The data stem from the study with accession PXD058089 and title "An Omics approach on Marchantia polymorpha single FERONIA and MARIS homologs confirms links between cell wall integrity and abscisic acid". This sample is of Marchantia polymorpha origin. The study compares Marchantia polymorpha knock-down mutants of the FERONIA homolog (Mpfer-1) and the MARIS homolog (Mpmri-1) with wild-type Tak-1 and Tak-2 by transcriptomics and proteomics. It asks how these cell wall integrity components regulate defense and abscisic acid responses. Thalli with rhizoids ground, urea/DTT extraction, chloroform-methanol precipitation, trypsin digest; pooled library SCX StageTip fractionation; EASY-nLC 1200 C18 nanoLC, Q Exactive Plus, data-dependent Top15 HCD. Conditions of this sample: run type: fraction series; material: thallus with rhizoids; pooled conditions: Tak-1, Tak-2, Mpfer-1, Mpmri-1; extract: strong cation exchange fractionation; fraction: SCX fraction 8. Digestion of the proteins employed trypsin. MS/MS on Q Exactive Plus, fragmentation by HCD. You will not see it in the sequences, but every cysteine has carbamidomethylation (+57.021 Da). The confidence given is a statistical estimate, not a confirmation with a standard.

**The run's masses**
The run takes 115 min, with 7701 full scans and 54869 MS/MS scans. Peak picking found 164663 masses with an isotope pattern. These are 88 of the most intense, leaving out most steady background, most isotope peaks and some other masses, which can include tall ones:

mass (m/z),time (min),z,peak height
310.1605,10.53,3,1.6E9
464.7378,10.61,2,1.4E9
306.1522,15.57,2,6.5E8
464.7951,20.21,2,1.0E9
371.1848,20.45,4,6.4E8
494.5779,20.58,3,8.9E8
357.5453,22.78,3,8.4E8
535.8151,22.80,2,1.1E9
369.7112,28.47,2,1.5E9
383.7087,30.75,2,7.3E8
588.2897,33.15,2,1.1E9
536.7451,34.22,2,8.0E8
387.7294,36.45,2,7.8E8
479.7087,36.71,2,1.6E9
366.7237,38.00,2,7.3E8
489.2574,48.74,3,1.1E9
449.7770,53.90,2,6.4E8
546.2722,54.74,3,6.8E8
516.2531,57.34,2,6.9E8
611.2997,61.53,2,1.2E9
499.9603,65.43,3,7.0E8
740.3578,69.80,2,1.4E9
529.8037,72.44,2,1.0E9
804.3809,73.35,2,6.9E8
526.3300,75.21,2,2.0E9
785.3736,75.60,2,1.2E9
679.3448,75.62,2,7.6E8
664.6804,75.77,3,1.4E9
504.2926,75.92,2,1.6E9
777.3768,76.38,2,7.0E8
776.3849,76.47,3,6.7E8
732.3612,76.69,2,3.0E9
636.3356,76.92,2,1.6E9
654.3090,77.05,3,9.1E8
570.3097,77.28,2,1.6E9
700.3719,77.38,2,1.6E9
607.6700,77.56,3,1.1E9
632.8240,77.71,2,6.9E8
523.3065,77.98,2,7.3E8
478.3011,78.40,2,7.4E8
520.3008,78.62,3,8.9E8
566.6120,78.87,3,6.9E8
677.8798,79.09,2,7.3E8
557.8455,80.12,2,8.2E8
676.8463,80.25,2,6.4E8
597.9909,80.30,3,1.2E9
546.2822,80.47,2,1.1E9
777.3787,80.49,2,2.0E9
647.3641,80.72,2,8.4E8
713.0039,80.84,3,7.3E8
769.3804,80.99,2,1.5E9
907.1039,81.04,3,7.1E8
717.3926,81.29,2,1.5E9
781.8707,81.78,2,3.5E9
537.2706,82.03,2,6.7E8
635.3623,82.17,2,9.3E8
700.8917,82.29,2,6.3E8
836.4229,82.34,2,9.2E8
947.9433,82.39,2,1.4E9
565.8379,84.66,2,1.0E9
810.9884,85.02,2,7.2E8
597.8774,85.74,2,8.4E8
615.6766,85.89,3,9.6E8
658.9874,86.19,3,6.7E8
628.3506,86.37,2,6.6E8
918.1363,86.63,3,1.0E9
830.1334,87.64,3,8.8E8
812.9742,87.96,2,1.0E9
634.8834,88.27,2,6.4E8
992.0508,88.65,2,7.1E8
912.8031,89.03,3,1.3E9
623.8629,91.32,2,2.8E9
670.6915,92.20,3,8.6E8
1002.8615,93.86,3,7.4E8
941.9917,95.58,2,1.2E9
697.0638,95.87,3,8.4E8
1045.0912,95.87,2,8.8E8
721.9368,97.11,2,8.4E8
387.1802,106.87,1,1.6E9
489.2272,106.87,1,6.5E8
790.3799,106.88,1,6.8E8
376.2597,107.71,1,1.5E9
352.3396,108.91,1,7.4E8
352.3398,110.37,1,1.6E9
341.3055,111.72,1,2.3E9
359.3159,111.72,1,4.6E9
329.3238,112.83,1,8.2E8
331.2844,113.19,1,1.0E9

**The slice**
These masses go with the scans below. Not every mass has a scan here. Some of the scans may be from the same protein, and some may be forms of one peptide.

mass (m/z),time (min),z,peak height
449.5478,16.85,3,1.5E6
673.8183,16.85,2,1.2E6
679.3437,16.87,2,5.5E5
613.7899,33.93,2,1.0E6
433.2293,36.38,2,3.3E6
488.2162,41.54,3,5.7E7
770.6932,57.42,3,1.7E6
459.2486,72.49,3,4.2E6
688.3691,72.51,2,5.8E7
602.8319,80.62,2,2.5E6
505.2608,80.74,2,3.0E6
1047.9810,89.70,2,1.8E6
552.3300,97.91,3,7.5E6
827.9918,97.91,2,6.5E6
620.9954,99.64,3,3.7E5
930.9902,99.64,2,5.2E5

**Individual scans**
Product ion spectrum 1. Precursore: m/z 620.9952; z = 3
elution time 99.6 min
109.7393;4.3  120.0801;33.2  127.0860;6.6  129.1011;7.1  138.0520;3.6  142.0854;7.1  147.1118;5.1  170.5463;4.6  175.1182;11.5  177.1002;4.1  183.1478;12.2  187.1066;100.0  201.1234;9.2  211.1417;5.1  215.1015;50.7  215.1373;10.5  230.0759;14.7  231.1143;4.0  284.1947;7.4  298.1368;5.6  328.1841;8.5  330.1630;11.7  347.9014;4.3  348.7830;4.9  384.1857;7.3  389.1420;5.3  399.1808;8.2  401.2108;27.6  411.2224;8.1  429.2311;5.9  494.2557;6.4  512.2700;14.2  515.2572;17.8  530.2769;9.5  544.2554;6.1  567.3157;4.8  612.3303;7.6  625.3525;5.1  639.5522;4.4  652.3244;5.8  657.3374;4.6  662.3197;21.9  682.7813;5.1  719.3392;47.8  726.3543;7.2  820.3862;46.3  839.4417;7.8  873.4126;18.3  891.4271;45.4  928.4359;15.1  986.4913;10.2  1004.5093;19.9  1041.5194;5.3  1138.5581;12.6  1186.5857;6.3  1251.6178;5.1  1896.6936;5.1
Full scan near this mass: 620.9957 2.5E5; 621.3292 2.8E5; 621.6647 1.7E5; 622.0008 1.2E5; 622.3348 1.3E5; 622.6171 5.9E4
Match: DVLTDLSLIATGFNPER (99%)
From: C2 domain-containing protein (AXG93_1783s1160, A0A176VCT9)
Explained peaks:
109.7393;4.3[?]  120.0801;33.2[imm(F)]  127.0860;6.6[?]  129.1011;7.1[?]  138.0520;3.6[?]  142.0854;7.1[?]  147.1118;5.1[?]  170.5463;4.6[?]  175.1182;11.5[y1]  177.1002;4.1[?]  183.1478;12.2[?]  187.1066;100.0[a2]  201.1234;9.2[int. LS]  211.1417;5.1[?]  215.1015;50.7[b2]  215.1373;10.5[int. LT]  230.0759;14.7[?]  231.1143;4.0[?]  284.1947;7.4[?]  298.1368;5.6[?]  328.1841;8.5[b3]  330.1630;11.7[int. LTD]  347.9014;4.3[?]  348.7830;4.9[?]  384.1857;7.3[y3-NH3]  389.1420;5.3[?]  399.1808;8.2[?]  401.2108;27.6[y3]  411.2224;8.1[b4-H2O]  429.2311;5.9[b4]  494.2557;6.4[?]  512.2700;14.2[?]  515.2572;17.8[y4]  530.2769;9.5[?]  544.2554;6.1[b5]  567.3157;4.8[?]  612.3303;7.6[?]  625.3525;5.1[?]  639.5522;4.4[?]  652.3244;5.8[?]  657.3374;4.6[b6]  662.3197;21.9[y5]  682.7813;5.1[?]  719.3392;47.8[y6]  726.3543;7.2[b7-H2O]  820.3862;46.3[y7]  839.4417;7.8[b8-H2O]  873.4126;18.3[y8-H2O]  891.4271;45.4[y8]  928.4359;15.1[?]  986.4913;10.2[y9-H2O]  1004.5093;19.9[y9]  1041.5194;5.3[?]  1138.5581;12.6[?]  1186.5857;6.3[?]  1251.6178;5.1[?]  1896.6936;5.1[?]

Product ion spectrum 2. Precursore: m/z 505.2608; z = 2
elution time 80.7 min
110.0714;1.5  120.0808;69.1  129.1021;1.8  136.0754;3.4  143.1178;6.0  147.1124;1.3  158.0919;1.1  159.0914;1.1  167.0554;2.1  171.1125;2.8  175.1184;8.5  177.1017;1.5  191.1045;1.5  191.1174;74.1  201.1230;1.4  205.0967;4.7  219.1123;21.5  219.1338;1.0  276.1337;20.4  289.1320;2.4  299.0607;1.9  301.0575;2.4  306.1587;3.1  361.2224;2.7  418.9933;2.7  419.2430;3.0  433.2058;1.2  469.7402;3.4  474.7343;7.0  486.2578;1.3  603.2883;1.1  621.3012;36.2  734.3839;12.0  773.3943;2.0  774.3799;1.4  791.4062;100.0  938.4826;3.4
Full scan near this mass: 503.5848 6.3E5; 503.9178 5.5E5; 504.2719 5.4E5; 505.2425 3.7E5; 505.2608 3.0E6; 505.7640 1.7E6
Match: AFGLDSIMR (99%)
From: C2 domain-containing protein (AXG93_1783s1160, A0A176VCT9)
Explained peaks:
110.0714;1.5[?]  120.0808;69.1[imm(F)]  129.1021;1.8[?]  136.0754;3.4[?]  143.1178;6.0[int. GL-CO]  147.1124;1.3[?]  158.0919;1.1[y1-NH3]  159.0914;1.1[?]  167.0554;2.1[?]  171.1125;2.8[int. GL]  175.1184;8.5[y1]  177.1017;1.5[int. FG-CO]  191.1045;1.5[?]  191.1174;74.1[a2]  201.1230;1.4[int. SI]  205.0967;4.7[int. FG]  219.1123;21.5[b2]  219.1338;1.0[?]  276.1337;20.4[b3]  289.1320;2.4[y2-NH3]  299.0607;1.9[?]  301.0575;2.4[?]  306.1587;3.1[y2]  361.2224;2.7[?]  418.9933;2.7[?]  419.2430;3.0[y3]  433.2058;1.2[int. FGLD]  469.7402;3.4[y8^2]  474.7343;7.0[?]  486.2578;1.3[?]  603.2883;1.1[y5-H2O]  621.3012;36.2[y5]  734.3839;12.0[y6]  773.3943;2.0[y7-H2O]  774.3799;1.4[y7-NH3]  791.4062;100.0[y7]  938.4826;3.4[y8]

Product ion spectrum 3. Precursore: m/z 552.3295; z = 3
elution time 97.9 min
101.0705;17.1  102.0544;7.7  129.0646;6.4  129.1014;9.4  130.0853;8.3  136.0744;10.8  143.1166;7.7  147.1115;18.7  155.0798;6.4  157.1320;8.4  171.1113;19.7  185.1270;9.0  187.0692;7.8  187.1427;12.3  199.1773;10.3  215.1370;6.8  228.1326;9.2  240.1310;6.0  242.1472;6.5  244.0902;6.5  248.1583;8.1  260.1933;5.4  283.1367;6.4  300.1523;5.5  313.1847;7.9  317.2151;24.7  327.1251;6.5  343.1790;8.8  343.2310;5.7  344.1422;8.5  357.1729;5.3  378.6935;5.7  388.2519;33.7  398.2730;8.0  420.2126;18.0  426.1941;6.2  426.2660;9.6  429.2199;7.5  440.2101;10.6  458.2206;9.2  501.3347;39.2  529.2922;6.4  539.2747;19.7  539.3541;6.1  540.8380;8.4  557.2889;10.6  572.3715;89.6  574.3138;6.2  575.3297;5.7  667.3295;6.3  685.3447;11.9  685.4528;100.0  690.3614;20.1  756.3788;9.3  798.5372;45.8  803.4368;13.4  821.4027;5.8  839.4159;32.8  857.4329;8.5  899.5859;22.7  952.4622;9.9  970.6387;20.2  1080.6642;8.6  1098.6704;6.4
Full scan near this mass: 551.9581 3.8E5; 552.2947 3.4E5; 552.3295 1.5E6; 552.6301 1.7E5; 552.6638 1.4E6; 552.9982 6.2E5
Match: LGEGTVQATLLALAGLK (99%)
From: Porphobilinogen deaminase, chloroplastic (AXG93_3384s1810, A0A176WF11)
Explained peaks:
101.0705;17.1[imm(Q)]  102.0544;7.7[imm(E)]  129.0646;6.4[int. AG]  129.1014;9.4[y1-H2O]  130.0853;8.3[y1-NH3]  136.0744;10.8[?]  143.1166;7.7[a2]  147.1115;18.7[y1]  155.0798;6.4[?]  157.1320;8.4[int. LA-CO]  171.1113;19.7[b2]  185.1270;9.0[int. LA]  187.0692;7.8[int. GE]  187.1427;12.3[int. TL-CO]  199.1773;10.3[?]  215.1370;6.8[int. TL]  228.1326;9.2[int. VQ]  240.1310;6.0[?]  242.1472;6.5[int. LAG]  244.0902;6.5[int. GEG]  248.1583;8.1[?]  260.1933;5.4[y2]  283.1367;6.4[?]  300.1523;5.5[b3]  313.1847;7.9[int. ALAG]  317.2151;24.7[y3]  327.1251;6.5[?]  343.1790;8.8[?]  343.2310;5.7[y7^2]  344.1422;8.5[?]  357.1729;5.3[b4]  378.6935;5.7[?]  388.2519;33.7[y4]  398.2730;8.0[?]  420.2126;18.0[?]  426.1941;6.2[?]  426.2660;9.6[?]  429.2199;7.5[?]  440.2101;10.6[b5-H2O]  458.2206;9.2[b5]  501.3347;39.2[y5]  529.2922;6.4[a6]  539.2747;19.7[b6-H2O]  539.3541;6.1[?]  540.8380;8.4[y11-H2O^2]  557.2889;10.6[b6]  572.3715;89.6[y6]  574.3138;6.2[?]  575.3297;5.7[?]  667.3295;6.3[b7-H2O]  685.3447;11.9[b7]  685.4528;100.0[y7]  690.3614;20.1[?]  756.3788;9.3[b8]  798.5372;45.8[y8]  803.4368;13.4[?]  821.4027;5.8[?]  839.4159;32.8[b9-H2O]  857.4329;8.5[b9]  899.5859;22.7[y9]  952.4622;9.9[?]  970.6387;20.2[?]  1080.6642;8.6[y11-H2O]  1098.6704;6.4[y11]

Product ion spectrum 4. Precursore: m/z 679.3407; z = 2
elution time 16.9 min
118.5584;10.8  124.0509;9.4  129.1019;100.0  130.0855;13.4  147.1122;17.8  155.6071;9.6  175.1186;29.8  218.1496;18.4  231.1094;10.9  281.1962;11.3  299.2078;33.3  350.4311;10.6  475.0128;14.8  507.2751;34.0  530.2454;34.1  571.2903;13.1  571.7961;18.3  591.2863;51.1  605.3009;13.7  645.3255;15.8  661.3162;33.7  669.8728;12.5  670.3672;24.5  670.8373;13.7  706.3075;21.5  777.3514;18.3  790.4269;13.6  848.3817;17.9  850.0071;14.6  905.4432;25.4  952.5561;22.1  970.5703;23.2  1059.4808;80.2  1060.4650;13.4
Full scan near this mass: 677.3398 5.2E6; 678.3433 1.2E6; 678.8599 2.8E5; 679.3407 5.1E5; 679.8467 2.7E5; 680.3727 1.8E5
Match: KGLPNAAN[Deamidated]GGSSQR (90%)
From: C2 domain-containing protein (AXG93_1783s1160, A0A176VCT9)
Explained peaks:
118.5584;10.8[?]  124.0509;9.4[?]  129.1019;100.0[?]  130.0855;13.4[?]  147.1122;17.8[?]  155.6071;9.6[?]  175.1186;29.8[y1]  218.1496;18.4[?]  231.1094;10.9[?]  281.1962;11.3[b3-H2O]  299.2078;33.3[b3]  350.4311;10.6[?]  475.0128;14.8[?]  507.2751;34.0[?]  530.2454;34.1[y11^2]  571.2903;13.1[?]  571.7961;18.3[?]  591.2863;51.1[y6]  605.3009;13.7[?]  645.3255;15.8[?]  661.3162;33.7[?]  669.8728;12.5[?]  670.3672;24.5[?]  670.8373;13.7[precursor-NH3^2]  706.3075;21.5[y7]  777.3514;18.3[y8]  790.4269;13.6[?]  848.3817;17.9[y9]  850.0071;14.6[?]  905.4432;25.4[?]  952.5561;22.1[?]  970.5703;23.2[?]  1059.4808;80.2[y11]  1060.4650;13.4[?]

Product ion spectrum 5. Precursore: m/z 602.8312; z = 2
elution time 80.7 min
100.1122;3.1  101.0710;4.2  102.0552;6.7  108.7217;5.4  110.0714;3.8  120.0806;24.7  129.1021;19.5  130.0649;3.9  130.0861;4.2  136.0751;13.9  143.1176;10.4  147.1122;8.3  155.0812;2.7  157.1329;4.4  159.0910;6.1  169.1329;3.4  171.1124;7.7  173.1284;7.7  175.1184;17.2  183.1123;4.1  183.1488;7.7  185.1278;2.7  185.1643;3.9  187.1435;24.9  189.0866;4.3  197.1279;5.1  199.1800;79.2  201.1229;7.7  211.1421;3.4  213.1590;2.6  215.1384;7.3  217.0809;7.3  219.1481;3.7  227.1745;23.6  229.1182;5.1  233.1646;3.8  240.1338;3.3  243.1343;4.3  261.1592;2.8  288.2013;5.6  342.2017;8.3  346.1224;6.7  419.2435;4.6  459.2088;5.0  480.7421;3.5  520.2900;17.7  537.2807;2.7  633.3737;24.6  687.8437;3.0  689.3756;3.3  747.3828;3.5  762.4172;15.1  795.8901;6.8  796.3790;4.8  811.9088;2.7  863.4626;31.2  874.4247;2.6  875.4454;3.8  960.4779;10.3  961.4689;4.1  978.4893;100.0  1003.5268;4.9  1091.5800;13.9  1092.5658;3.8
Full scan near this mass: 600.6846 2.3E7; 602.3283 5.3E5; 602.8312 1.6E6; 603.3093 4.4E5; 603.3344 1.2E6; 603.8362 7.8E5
Match: LLDTEITMLR (99%)
From: C2 domain-containing protein (AXG93_1783s1160, A0A176VCT9)
Explained peaks:
100.1122;3.1[?]  101.0710;4.2[?]  102.0552;6.7[imm(E)]  108.7217;5.4[?]  110.0714;3.8[?]  120.0806;24.7[?]  129.1021;19.5[?]  130.0649;3.9[?]  130.0861;4.2[?]  136.0751;13.9[?]  143.1176;10.4[?]  147.1122;8.3[?]  155.0812;2.7[?]  157.1329;4.4[?]  159.0910;6.1[?]  169.1329;3.4[?]  171.1124;7.7[?]  173.1284;7.7[?]  175.1184;17.2[y1]  183.1123;4.1[?]  183.1488;7.7[?]  185.1278;2.7[?]  185.1643;3.9[?]  187.1435;24.9[int. IT-CO]  189.0866;4.3[int. DT-CO]  197.1279;5.1[int. IT-H2O]  199.1800;79.2[a2]  201.1229;7.7[int. LD-CO]  211.1421;3.4[?]  213.1590;2.6[?]  215.1384;7.3[int. IT]  217.0809;7.3[int. DT]  219.1481;3.7[?]  227.1745;23.6[b2]  229.1182;5.1[int. LD]  233.1646;3.8[?]  240.1338;3.3[?]  243.1343;4.3[int. EI]  261.1592;2.8[?]  288.2013;5.6[y2]  342.2017;8.3[b3]  346.1224;6.7[int. DTE]  419.2435;4.6[y3]  459.2088;5.0[int. LDTE]  480.7421;3.5[y8-H2O^2]  520.2900;17.7[y4]  537.2807;2.7[y9-H2O^2]  633.3737;24.6[y5]  687.8437;3.0[?]  689.3756;3.3[?]  747.3828;3.5[?]  762.4172;15.1[y6]  795.8901;6.8[?]  796.3790;4.8[?]  811.9088;2.7[?]  863.4626;31.2[y7]  874.4247;2.6[?]  875.4454;3.8[?]  960.4779;10.3[y8-H2O]  961.4689;4.1[y8-NH3]  978.4893;100.0[y8]  1003.5268;4.9[?]  1091.5800;13.9[y9]  1092.5658;3.8[?]

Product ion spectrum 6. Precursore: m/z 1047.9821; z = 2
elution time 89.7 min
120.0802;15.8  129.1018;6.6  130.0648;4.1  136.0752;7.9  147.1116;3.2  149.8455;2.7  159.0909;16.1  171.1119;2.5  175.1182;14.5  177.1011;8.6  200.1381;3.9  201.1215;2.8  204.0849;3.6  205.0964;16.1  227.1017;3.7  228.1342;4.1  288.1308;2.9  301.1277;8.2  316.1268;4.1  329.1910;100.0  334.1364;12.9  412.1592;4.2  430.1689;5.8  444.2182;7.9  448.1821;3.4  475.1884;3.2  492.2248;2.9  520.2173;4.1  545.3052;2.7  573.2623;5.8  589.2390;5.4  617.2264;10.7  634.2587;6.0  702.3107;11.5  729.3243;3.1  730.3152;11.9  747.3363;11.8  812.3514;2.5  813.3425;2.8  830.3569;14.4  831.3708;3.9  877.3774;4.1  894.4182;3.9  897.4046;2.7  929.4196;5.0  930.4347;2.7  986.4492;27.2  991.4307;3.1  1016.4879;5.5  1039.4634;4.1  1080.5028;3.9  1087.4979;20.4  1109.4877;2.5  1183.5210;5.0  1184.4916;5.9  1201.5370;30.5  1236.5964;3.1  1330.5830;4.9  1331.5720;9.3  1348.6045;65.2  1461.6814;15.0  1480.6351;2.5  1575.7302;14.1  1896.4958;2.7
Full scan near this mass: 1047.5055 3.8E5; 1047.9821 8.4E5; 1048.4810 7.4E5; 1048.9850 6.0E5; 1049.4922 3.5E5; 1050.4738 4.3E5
Match: GFEWNIFNTGVQEEDPGR (99%)
From: C2 domain-containing protein (AXG93_1783s1160, A0A176VCT9)
Explained peaks:
120.0802;15.8[imm(F)]  129.1018;6.6[?]  130.0648;4.1[?]  136.0752;7.9[?]  147.1116;3.2[?]  149.8455;2.7[?]  159.0909;16.1[imm(W)]  171.1119;2.5[?]  175.1182;14.5[y1]  177.1011;8.6[a2]  200.1381;3.9[int. NI-CO]  201.1215;2.8[?]  204.0849;3.6[?]  205.0964;16.1[b2]  227.1017;3.7[?]  228.1342;4.1[int. NI]  288.1308;2.9[?]  301.1277;8.2[int. WN]  316.1268;4.1[b3-H2O]  329.1910;100.0[y3]  334.1364;12.9[b3]  412.1592;4.2[int. EWN-H2O]  430.1689;5.8[int. EWN]  444.2182;7.9[y4]  448.1821;3.4[?]  475.1884;3.2[?]  492.2248;2.9[a4]  520.2173;4.1[b4]  545.3052;2.7[?]  573.2623;5.8[y5]  589.2390;5.4[?]  617.2264;10.7[b5-NH3]  634.2587;6.0[b5]  702.3107;11.5[y6]  729.3243;3.1[b6-H2O]  730.3152;11.9[b6-NH3]  747.3363;11.8[b6]  812.3514;2.5[y7-H2O]  813.3425;2.8[y7-NH3]  830.3569;14.4[y7]  831.3708;3.9[?]  877.3774;4.1[b7-NH3]  894.4182;3.9[b7]  897.4046;2.7[?]  929.4196;5.0[y8]  930.4347;2.7[?]  986.4492;27.2[y9]  991.4307;3.1[b8-NH3]  1016.4879;5.5[?]  1039.4634;4.1[precursor-NH3^2]  1080.5028;3.9[?]  1087.4979;20.4[y10]  1109.4877;2.5[b9]  1183.5210;5.0[y11-H2O]  1184.4916;5.9[?]  1201.5370;30.5[y11]  1236.5964;3.1[?]  1330.5830;4.9[y12-H2O]  1331.5720;9.3[y12-NH3]  1348.6045;65.2[y12]  1461.6814;15.0[y13]  1480.6351;2.5[?]  1575.7302;14.1[y14]  1896.4958;2.7[?]

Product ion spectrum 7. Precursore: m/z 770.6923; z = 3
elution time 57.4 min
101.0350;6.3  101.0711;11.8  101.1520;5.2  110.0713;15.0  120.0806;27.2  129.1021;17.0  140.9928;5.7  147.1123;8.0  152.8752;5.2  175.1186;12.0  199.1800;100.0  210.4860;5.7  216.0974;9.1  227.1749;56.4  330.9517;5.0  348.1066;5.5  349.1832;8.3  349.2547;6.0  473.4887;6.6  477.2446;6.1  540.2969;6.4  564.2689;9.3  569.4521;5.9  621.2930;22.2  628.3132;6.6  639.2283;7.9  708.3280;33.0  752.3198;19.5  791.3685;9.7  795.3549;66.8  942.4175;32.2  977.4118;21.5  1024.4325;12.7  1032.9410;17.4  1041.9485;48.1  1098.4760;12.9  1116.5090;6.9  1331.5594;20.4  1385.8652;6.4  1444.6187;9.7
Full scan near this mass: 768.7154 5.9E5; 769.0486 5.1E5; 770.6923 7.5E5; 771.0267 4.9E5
Match: not identified
Seems to contain ions of: LLEGEDAHLSSSQFSSGSQSSR (3+, m/z 770.36): 175.1186 is y1 | 227.1749 is b2 | 349.1832 is y3 | 477.2446 is y4 | 621.2930 is y6 | 708.3280 is y7 | 795.3549 is y8

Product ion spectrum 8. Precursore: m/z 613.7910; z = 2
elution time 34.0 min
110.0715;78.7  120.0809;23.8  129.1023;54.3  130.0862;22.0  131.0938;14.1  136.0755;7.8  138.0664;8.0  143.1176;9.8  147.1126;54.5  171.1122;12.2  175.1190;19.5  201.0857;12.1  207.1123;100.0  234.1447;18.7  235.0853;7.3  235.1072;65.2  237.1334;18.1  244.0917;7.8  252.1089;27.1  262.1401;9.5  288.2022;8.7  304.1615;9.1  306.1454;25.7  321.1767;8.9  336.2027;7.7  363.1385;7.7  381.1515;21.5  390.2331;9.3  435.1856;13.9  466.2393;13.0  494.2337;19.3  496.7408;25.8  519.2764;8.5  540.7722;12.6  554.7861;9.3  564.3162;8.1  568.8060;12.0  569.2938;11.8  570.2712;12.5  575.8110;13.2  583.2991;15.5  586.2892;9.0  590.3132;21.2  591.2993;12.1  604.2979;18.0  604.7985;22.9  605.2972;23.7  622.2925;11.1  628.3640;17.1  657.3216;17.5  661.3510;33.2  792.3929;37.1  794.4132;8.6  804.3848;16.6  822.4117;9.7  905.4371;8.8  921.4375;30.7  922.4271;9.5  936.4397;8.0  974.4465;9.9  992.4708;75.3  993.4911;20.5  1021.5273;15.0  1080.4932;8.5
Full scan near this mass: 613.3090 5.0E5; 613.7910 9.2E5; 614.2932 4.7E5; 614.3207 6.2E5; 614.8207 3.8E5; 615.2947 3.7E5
Match: SFAEMAAEKDK (99%)
From: C2 domain-containing protein (AXG93_1783s1160, A0A176VCT9)
Explained peaks:
110.0715;78.7[?]  120.0809;23.8[imm(F)]  129.1023;54.3[y1-H2O]  130.0862;22.0[y1-NH3]  131.0938;14.1[?]  136.0755;7.8[?]  138.0664;8.0[?]  143.1176;9.8[?]  147.1126;54.5[y1]  171.1122;12.2[?]  175.1190;19.5[?]  201.0857;12.1[int. AE]  207.1123;100.0[a2]  234.1447;18.7[?]  235.0853;7.3[?]  235.1072;65.2[b2]  237.1334;18.1[?]  244.0917;7.8[?]  252.1089;27.1[?]  262.1401;9.5[y2]  288.2022;8.7[?]  304.1615;9.1[?]  306.1454;25.7[b3]  321.1767;8.9[?]  336.2027;7.7[?]  363.1385;7.7[?]  381.1515;21.5[?]  390.2331;9.3[y3]  435.1856;13.9[b4]  466.2393;13.0[?]  494.2337;19.3[?]  496.7408;25.8[y9^2]  519.2764;8.5[y4]  540.7722;12.6[?]  554.7861;9.3[?]  564.3162;8.1[?]  568.8060;12.0[?]  569.2938;11.8[?]  570.2712;12.5[y10^2]  575.8110;13.2[?]  583.2991;15.5[?]  586.2892;9.0[?]  590.3132;21.2[y5]  591.2993;12.1[?]  604.2979;18.0[?]  604.7985;22.9[?]  605.2972;23.7[?]  622.2925;11.1[?]  628.3640;17.1[?]  657.3216;17.5[?]  661.3510;33.2[y6]  792.3929;37.1[y7]  794.4132;8.6[?]  804.3848;16.6[?]  822.4117;9.7[?]  905.4371;8.8[?]  921.4375;30.7[y8]  922.4271;9.5[?]  936.4397;8.0[?]  974.4465;9.9[y9-H2O]  992.4708;75.3[y9]  993.4911;20.5[?]  1021.5273;15.0[?]  1080.4932;8.5[?]

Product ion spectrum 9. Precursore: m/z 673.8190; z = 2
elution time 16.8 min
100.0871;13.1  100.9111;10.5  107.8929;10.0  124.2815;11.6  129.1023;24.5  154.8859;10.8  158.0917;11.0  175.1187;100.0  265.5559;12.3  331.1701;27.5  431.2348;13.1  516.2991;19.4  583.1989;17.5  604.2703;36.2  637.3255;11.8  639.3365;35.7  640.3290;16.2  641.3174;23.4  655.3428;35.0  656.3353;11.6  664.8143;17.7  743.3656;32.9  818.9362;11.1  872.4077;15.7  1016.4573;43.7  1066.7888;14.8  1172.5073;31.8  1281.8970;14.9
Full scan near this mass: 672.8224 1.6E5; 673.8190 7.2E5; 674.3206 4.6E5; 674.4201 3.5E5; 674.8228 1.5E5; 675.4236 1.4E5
Match: SSRPLSDEANDR (85%)
From: C2 domain-containing protein (AXG93_1783s1160, A0A176VCT9)
Explained peaks:
100.0871;13.1[?]  100.9111;10.5[?]  107.8929;10.0[?]  124.2815;11.6[?]  129.1023;24.5[?]  154.8859;10.8[?]  158.0917;11.0[y1-NH3]  175.1187;100.0[y1]  265.5559;12.3[?]  331.1701;27.5[b3]  431.2348;13.1[?]  516.2991;19.4[?]  583.1989;17.5[?]  604.2703;36.2[y5]  637.3255;11.8[?]  639.3365;35.7[?]  640.3290;16.2[?]  641.3174;23.4[?]  655.3428;35.0[?]  656.3353;11.6[?]  664.8143;17.7[precursor-H2O^2]  743.3656;32.9[b7]  818.9362;11.1[?]  872.4077;15.7[b8]  1016.4573;43.7[y9]  1066.7888;14.8[?]  1172.5073;31.8[b11]  1281.8970;14.9[?]

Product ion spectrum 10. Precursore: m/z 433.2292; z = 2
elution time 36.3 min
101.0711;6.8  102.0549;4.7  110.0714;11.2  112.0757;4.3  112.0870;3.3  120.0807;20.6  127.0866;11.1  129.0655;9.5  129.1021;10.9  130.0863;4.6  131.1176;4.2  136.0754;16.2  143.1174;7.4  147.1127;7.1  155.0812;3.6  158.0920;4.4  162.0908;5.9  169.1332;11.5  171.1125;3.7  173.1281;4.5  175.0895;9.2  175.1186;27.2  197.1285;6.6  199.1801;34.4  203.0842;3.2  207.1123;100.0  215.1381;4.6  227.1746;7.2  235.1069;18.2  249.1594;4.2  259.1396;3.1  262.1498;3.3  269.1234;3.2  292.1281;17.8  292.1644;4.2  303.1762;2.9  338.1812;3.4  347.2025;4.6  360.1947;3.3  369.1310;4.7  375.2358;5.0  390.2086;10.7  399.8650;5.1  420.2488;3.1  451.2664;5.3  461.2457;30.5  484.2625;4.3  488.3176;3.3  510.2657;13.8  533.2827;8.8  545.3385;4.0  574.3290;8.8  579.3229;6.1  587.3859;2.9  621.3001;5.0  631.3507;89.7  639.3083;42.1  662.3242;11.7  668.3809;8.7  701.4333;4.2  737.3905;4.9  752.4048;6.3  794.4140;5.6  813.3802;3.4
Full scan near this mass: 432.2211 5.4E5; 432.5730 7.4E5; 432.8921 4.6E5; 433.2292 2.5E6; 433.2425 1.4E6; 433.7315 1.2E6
Match: SFGLASQR (99%)
From: C2 domain-containing protein (AXG93_1783s1160, A0A176VCT9)
Explained peaks:
101.0711;6.8[imm(Q)]  102.0549;4.7[?]  110.0714;11.2[?]  112.0757;4.3[?]  112.0870;3.3[imm(R-NH3)]  120.0807;20.6[imm(F)]  127.0866;11.1[?]  129.0655;9.5[?]  129.1021;10.9[?]  130.0863;4.6[?]  131.1176;4.2[?]  136.0754;16.2[?]  143.1174;7.4[int. GL-CO]  147.1127;7.1[?]  155.0812;3.6[?]  158.0920;4.4[y1-NH3]  162.0908;5.9[?]  169.1332;11.5[?]  171.1125;3.7[int. GL]  173.1281;4.5[?]  175.0895;9.2[?]  175.1186;27.2[y1]  197.1285;6.6[?]  199.1801;34.4[?]  203.0842;3.2[?]  207.1123;100.0[a2]  215.1381;4.6[?]  227.1746;7.2[?]  235.1069;18.2[b2]  249.1594;4.2[?]  259.1396;3.1[?]  262.1498;3.3[?]  269.1234;3.2[?]  292.1281;17.8[b3]  292.1644;4.2[?]  303.1762;2.9[y2]  338.1812;3.4[?]  347.2025;4.6[?]  360.1947;3.3[?]  369.1310;4.7[?]  375.2358;5.0[?]  390.2086;10.7[y3]  399.8650;5.1[?]  420.2488;3.1[?]  451.2664;5.3[?]  461.2457;30.5[y4]  484.2625;4.3[?]  488.3176;3.3[?]  510.2657;13.8[?]  533.2827;8.8[?]  545.3385;4.0[?]  574.3290;8.8[y5]  579.3229;6.1[?]  587.3859;2.9[?]  621.3001;5.0[?]  631.3507;89.7[y6]  639.3083;42.1[?]  662.3242;11.7[?]  668.3809;8.7[?]  701.4333;4.2[?]  737.3905;4.9[?]  752.4048;6.3[?]  794.4140;5.6[?]  813.3802;3.4[?]

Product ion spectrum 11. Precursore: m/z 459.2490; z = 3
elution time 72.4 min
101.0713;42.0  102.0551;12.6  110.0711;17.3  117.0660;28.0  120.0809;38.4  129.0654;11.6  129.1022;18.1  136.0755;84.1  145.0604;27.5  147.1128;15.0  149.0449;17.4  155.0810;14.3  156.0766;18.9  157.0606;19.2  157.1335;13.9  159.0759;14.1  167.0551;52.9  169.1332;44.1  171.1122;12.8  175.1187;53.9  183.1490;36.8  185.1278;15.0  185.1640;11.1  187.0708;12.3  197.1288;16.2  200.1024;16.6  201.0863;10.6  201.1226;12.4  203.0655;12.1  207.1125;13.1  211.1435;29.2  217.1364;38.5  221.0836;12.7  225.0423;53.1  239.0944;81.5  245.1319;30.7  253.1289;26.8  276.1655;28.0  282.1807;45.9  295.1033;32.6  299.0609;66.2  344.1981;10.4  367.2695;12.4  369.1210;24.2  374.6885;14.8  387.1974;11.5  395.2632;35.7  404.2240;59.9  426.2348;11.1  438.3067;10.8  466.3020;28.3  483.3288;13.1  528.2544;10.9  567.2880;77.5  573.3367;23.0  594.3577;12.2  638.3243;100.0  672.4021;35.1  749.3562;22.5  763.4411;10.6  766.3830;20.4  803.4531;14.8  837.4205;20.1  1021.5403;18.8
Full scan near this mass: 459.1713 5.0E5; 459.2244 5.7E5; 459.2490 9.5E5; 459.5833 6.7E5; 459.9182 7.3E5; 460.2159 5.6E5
Match: GSPLALAQAYQTR (99%)
From: Porphobilinogen deaminase, chloroplastic (AXG93_3384s1810, A0A176WF11)
Explained peaks:
101.0713;42.0[imm(Q)]  102.0551;12.6[?]  110.0711;17.3[?]  117.0660;28.0[a2]  120.0809;38.4[?]  129.0654;11.6[?]  129.1022;18.1[?]  136.0755;84.1[imm(Y)]  145.0604;27.5[b2]  147.1128;15.0[?]  149.0449;17.4[?]  155.0810;14.3[?]  156.0766;18.9[?]  157.0606;19.2[?]  157.1335;13.9[?]  159.0759;14.1[?]  167.0551;52.9[?]  169.1332;44.1[?]  171.1122;12.8[?]  175.1187;53.9[y1]  183.1490;36.8[?]  185.1278;15.0[?]  185.1640;11.1[?]  187.0708;12.3[?]  197.1288;16.2[?]  200.1024;16.6[?]  201.0863;10.6[?]  201.1226;12.4[?]  203.0655;12.1[?]  207.1125;13.1[?]  211.1435;29.2[?]  217.1364;38.5[?]  221.0836;12.7[?]  225.0423;53.1[?]  239.0944;81.5[?]  245.1319;30.7[?]  253.1289;26.8[?]  276.1655;28.0[y2]  282.1807;45.9[int. PLA]  295.1033;32.6[?]  299.0609;66.2[?]  344.1981;10.4[?]  367.2695;12.4[?]  369.1210;24.2[?]  374.6885;14.8[y6-H2O^2]  387.1974;11.5[y3-NH3]  395.2632;35.7[int. PLAL]  404.2240;59.9[y3]  426.2348;11.1[b5]  438.3067;10.8[?]  466.3020;28.3[int. PLALA]  483.3288;13.1[?]  528.2544;10.9[?]  567.2880;77.5[y4]  573.3367;23.0[?]  594.3577;12.2[int. PLALAQ]  638.3243;100.0[y5]  672.4021;35.1[?]  749.3562;22.5[y6-NH3]  763.4411;10.6[?]  766.3830;20.4[y6]  803.4531;14.8[?]  837.4205;20.1[y7]  1021.5403;18.8[y9]

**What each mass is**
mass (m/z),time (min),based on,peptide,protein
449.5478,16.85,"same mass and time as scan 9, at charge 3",SSRPLSDEANDR,C2 domain-containing protein (A0A176VCT9)
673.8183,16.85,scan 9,SSRPLSDEANDR,C2 domain-containing protein (A0A176VCT9)
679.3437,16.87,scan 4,KGLPNAAN[Deamidated]GGSSQR,C2 domain-containing protein (A0A176VCT9)
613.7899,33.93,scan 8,SFAEMAAEKDK,C2 domain-containing protein (A0A176VCT9)
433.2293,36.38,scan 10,SFGLASQR,C2 domain-containing protein (A0A176VCT9)
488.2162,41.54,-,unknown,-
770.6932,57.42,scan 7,unknown,-
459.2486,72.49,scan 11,GSPLALAQAYQTR,"Porphobilinogen deaminase, chloroplastic (A0A176WF11)"
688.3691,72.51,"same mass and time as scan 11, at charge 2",GSPLALAQAYQTR,"Porphobilinogen deaminase, chloroplastic (A0A176WF11)"
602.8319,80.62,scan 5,LLDTEITMLR,C2 domain-containing protein (A0A176VCT9)
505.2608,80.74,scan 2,AFGLDSIMR,C2 domain-containing protein (A0A176VCT9)
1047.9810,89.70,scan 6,GFEWNIFNTGVQEEDPGR,C2 domain-containing protein (A0A176VCT9)
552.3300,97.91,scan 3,LGEGTVQATLLALAGLK,"Porphobilinogen deaminase, chloroplastic (A0A176WF11)"
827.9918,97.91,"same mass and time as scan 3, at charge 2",LGEGTVQATLLALAGLK,"Porphobilinogen deaminase, chloroplastic (A0A176WF11)"
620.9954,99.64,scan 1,DVLTDLSLIATGFNPER,C2 domain-containing protein (A0A176VCT9)
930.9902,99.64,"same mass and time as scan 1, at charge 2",DVLTDLSLIATGFNPER,C2 domain-containing protein (A0A176VCT9)

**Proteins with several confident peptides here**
- Scans 1, 2, 4, 5, 6, 8, 9 and 10: 8 peptides of C2 domain-containing protein (AXG93_1783s1160, A0A176VCT9). These scans cover residues 267-277, 361-378, 436-443, 477-485, 514-539, 631-647 and 829-838 of its 945 residues.
- Scans 3 and 11: 2 peptides of Porphobilinogen deaminase, chloroplastic (AXG93_3384s1810, A0A176WF11). These scans cover residues 102-114 and 253-269 of its 404 residues.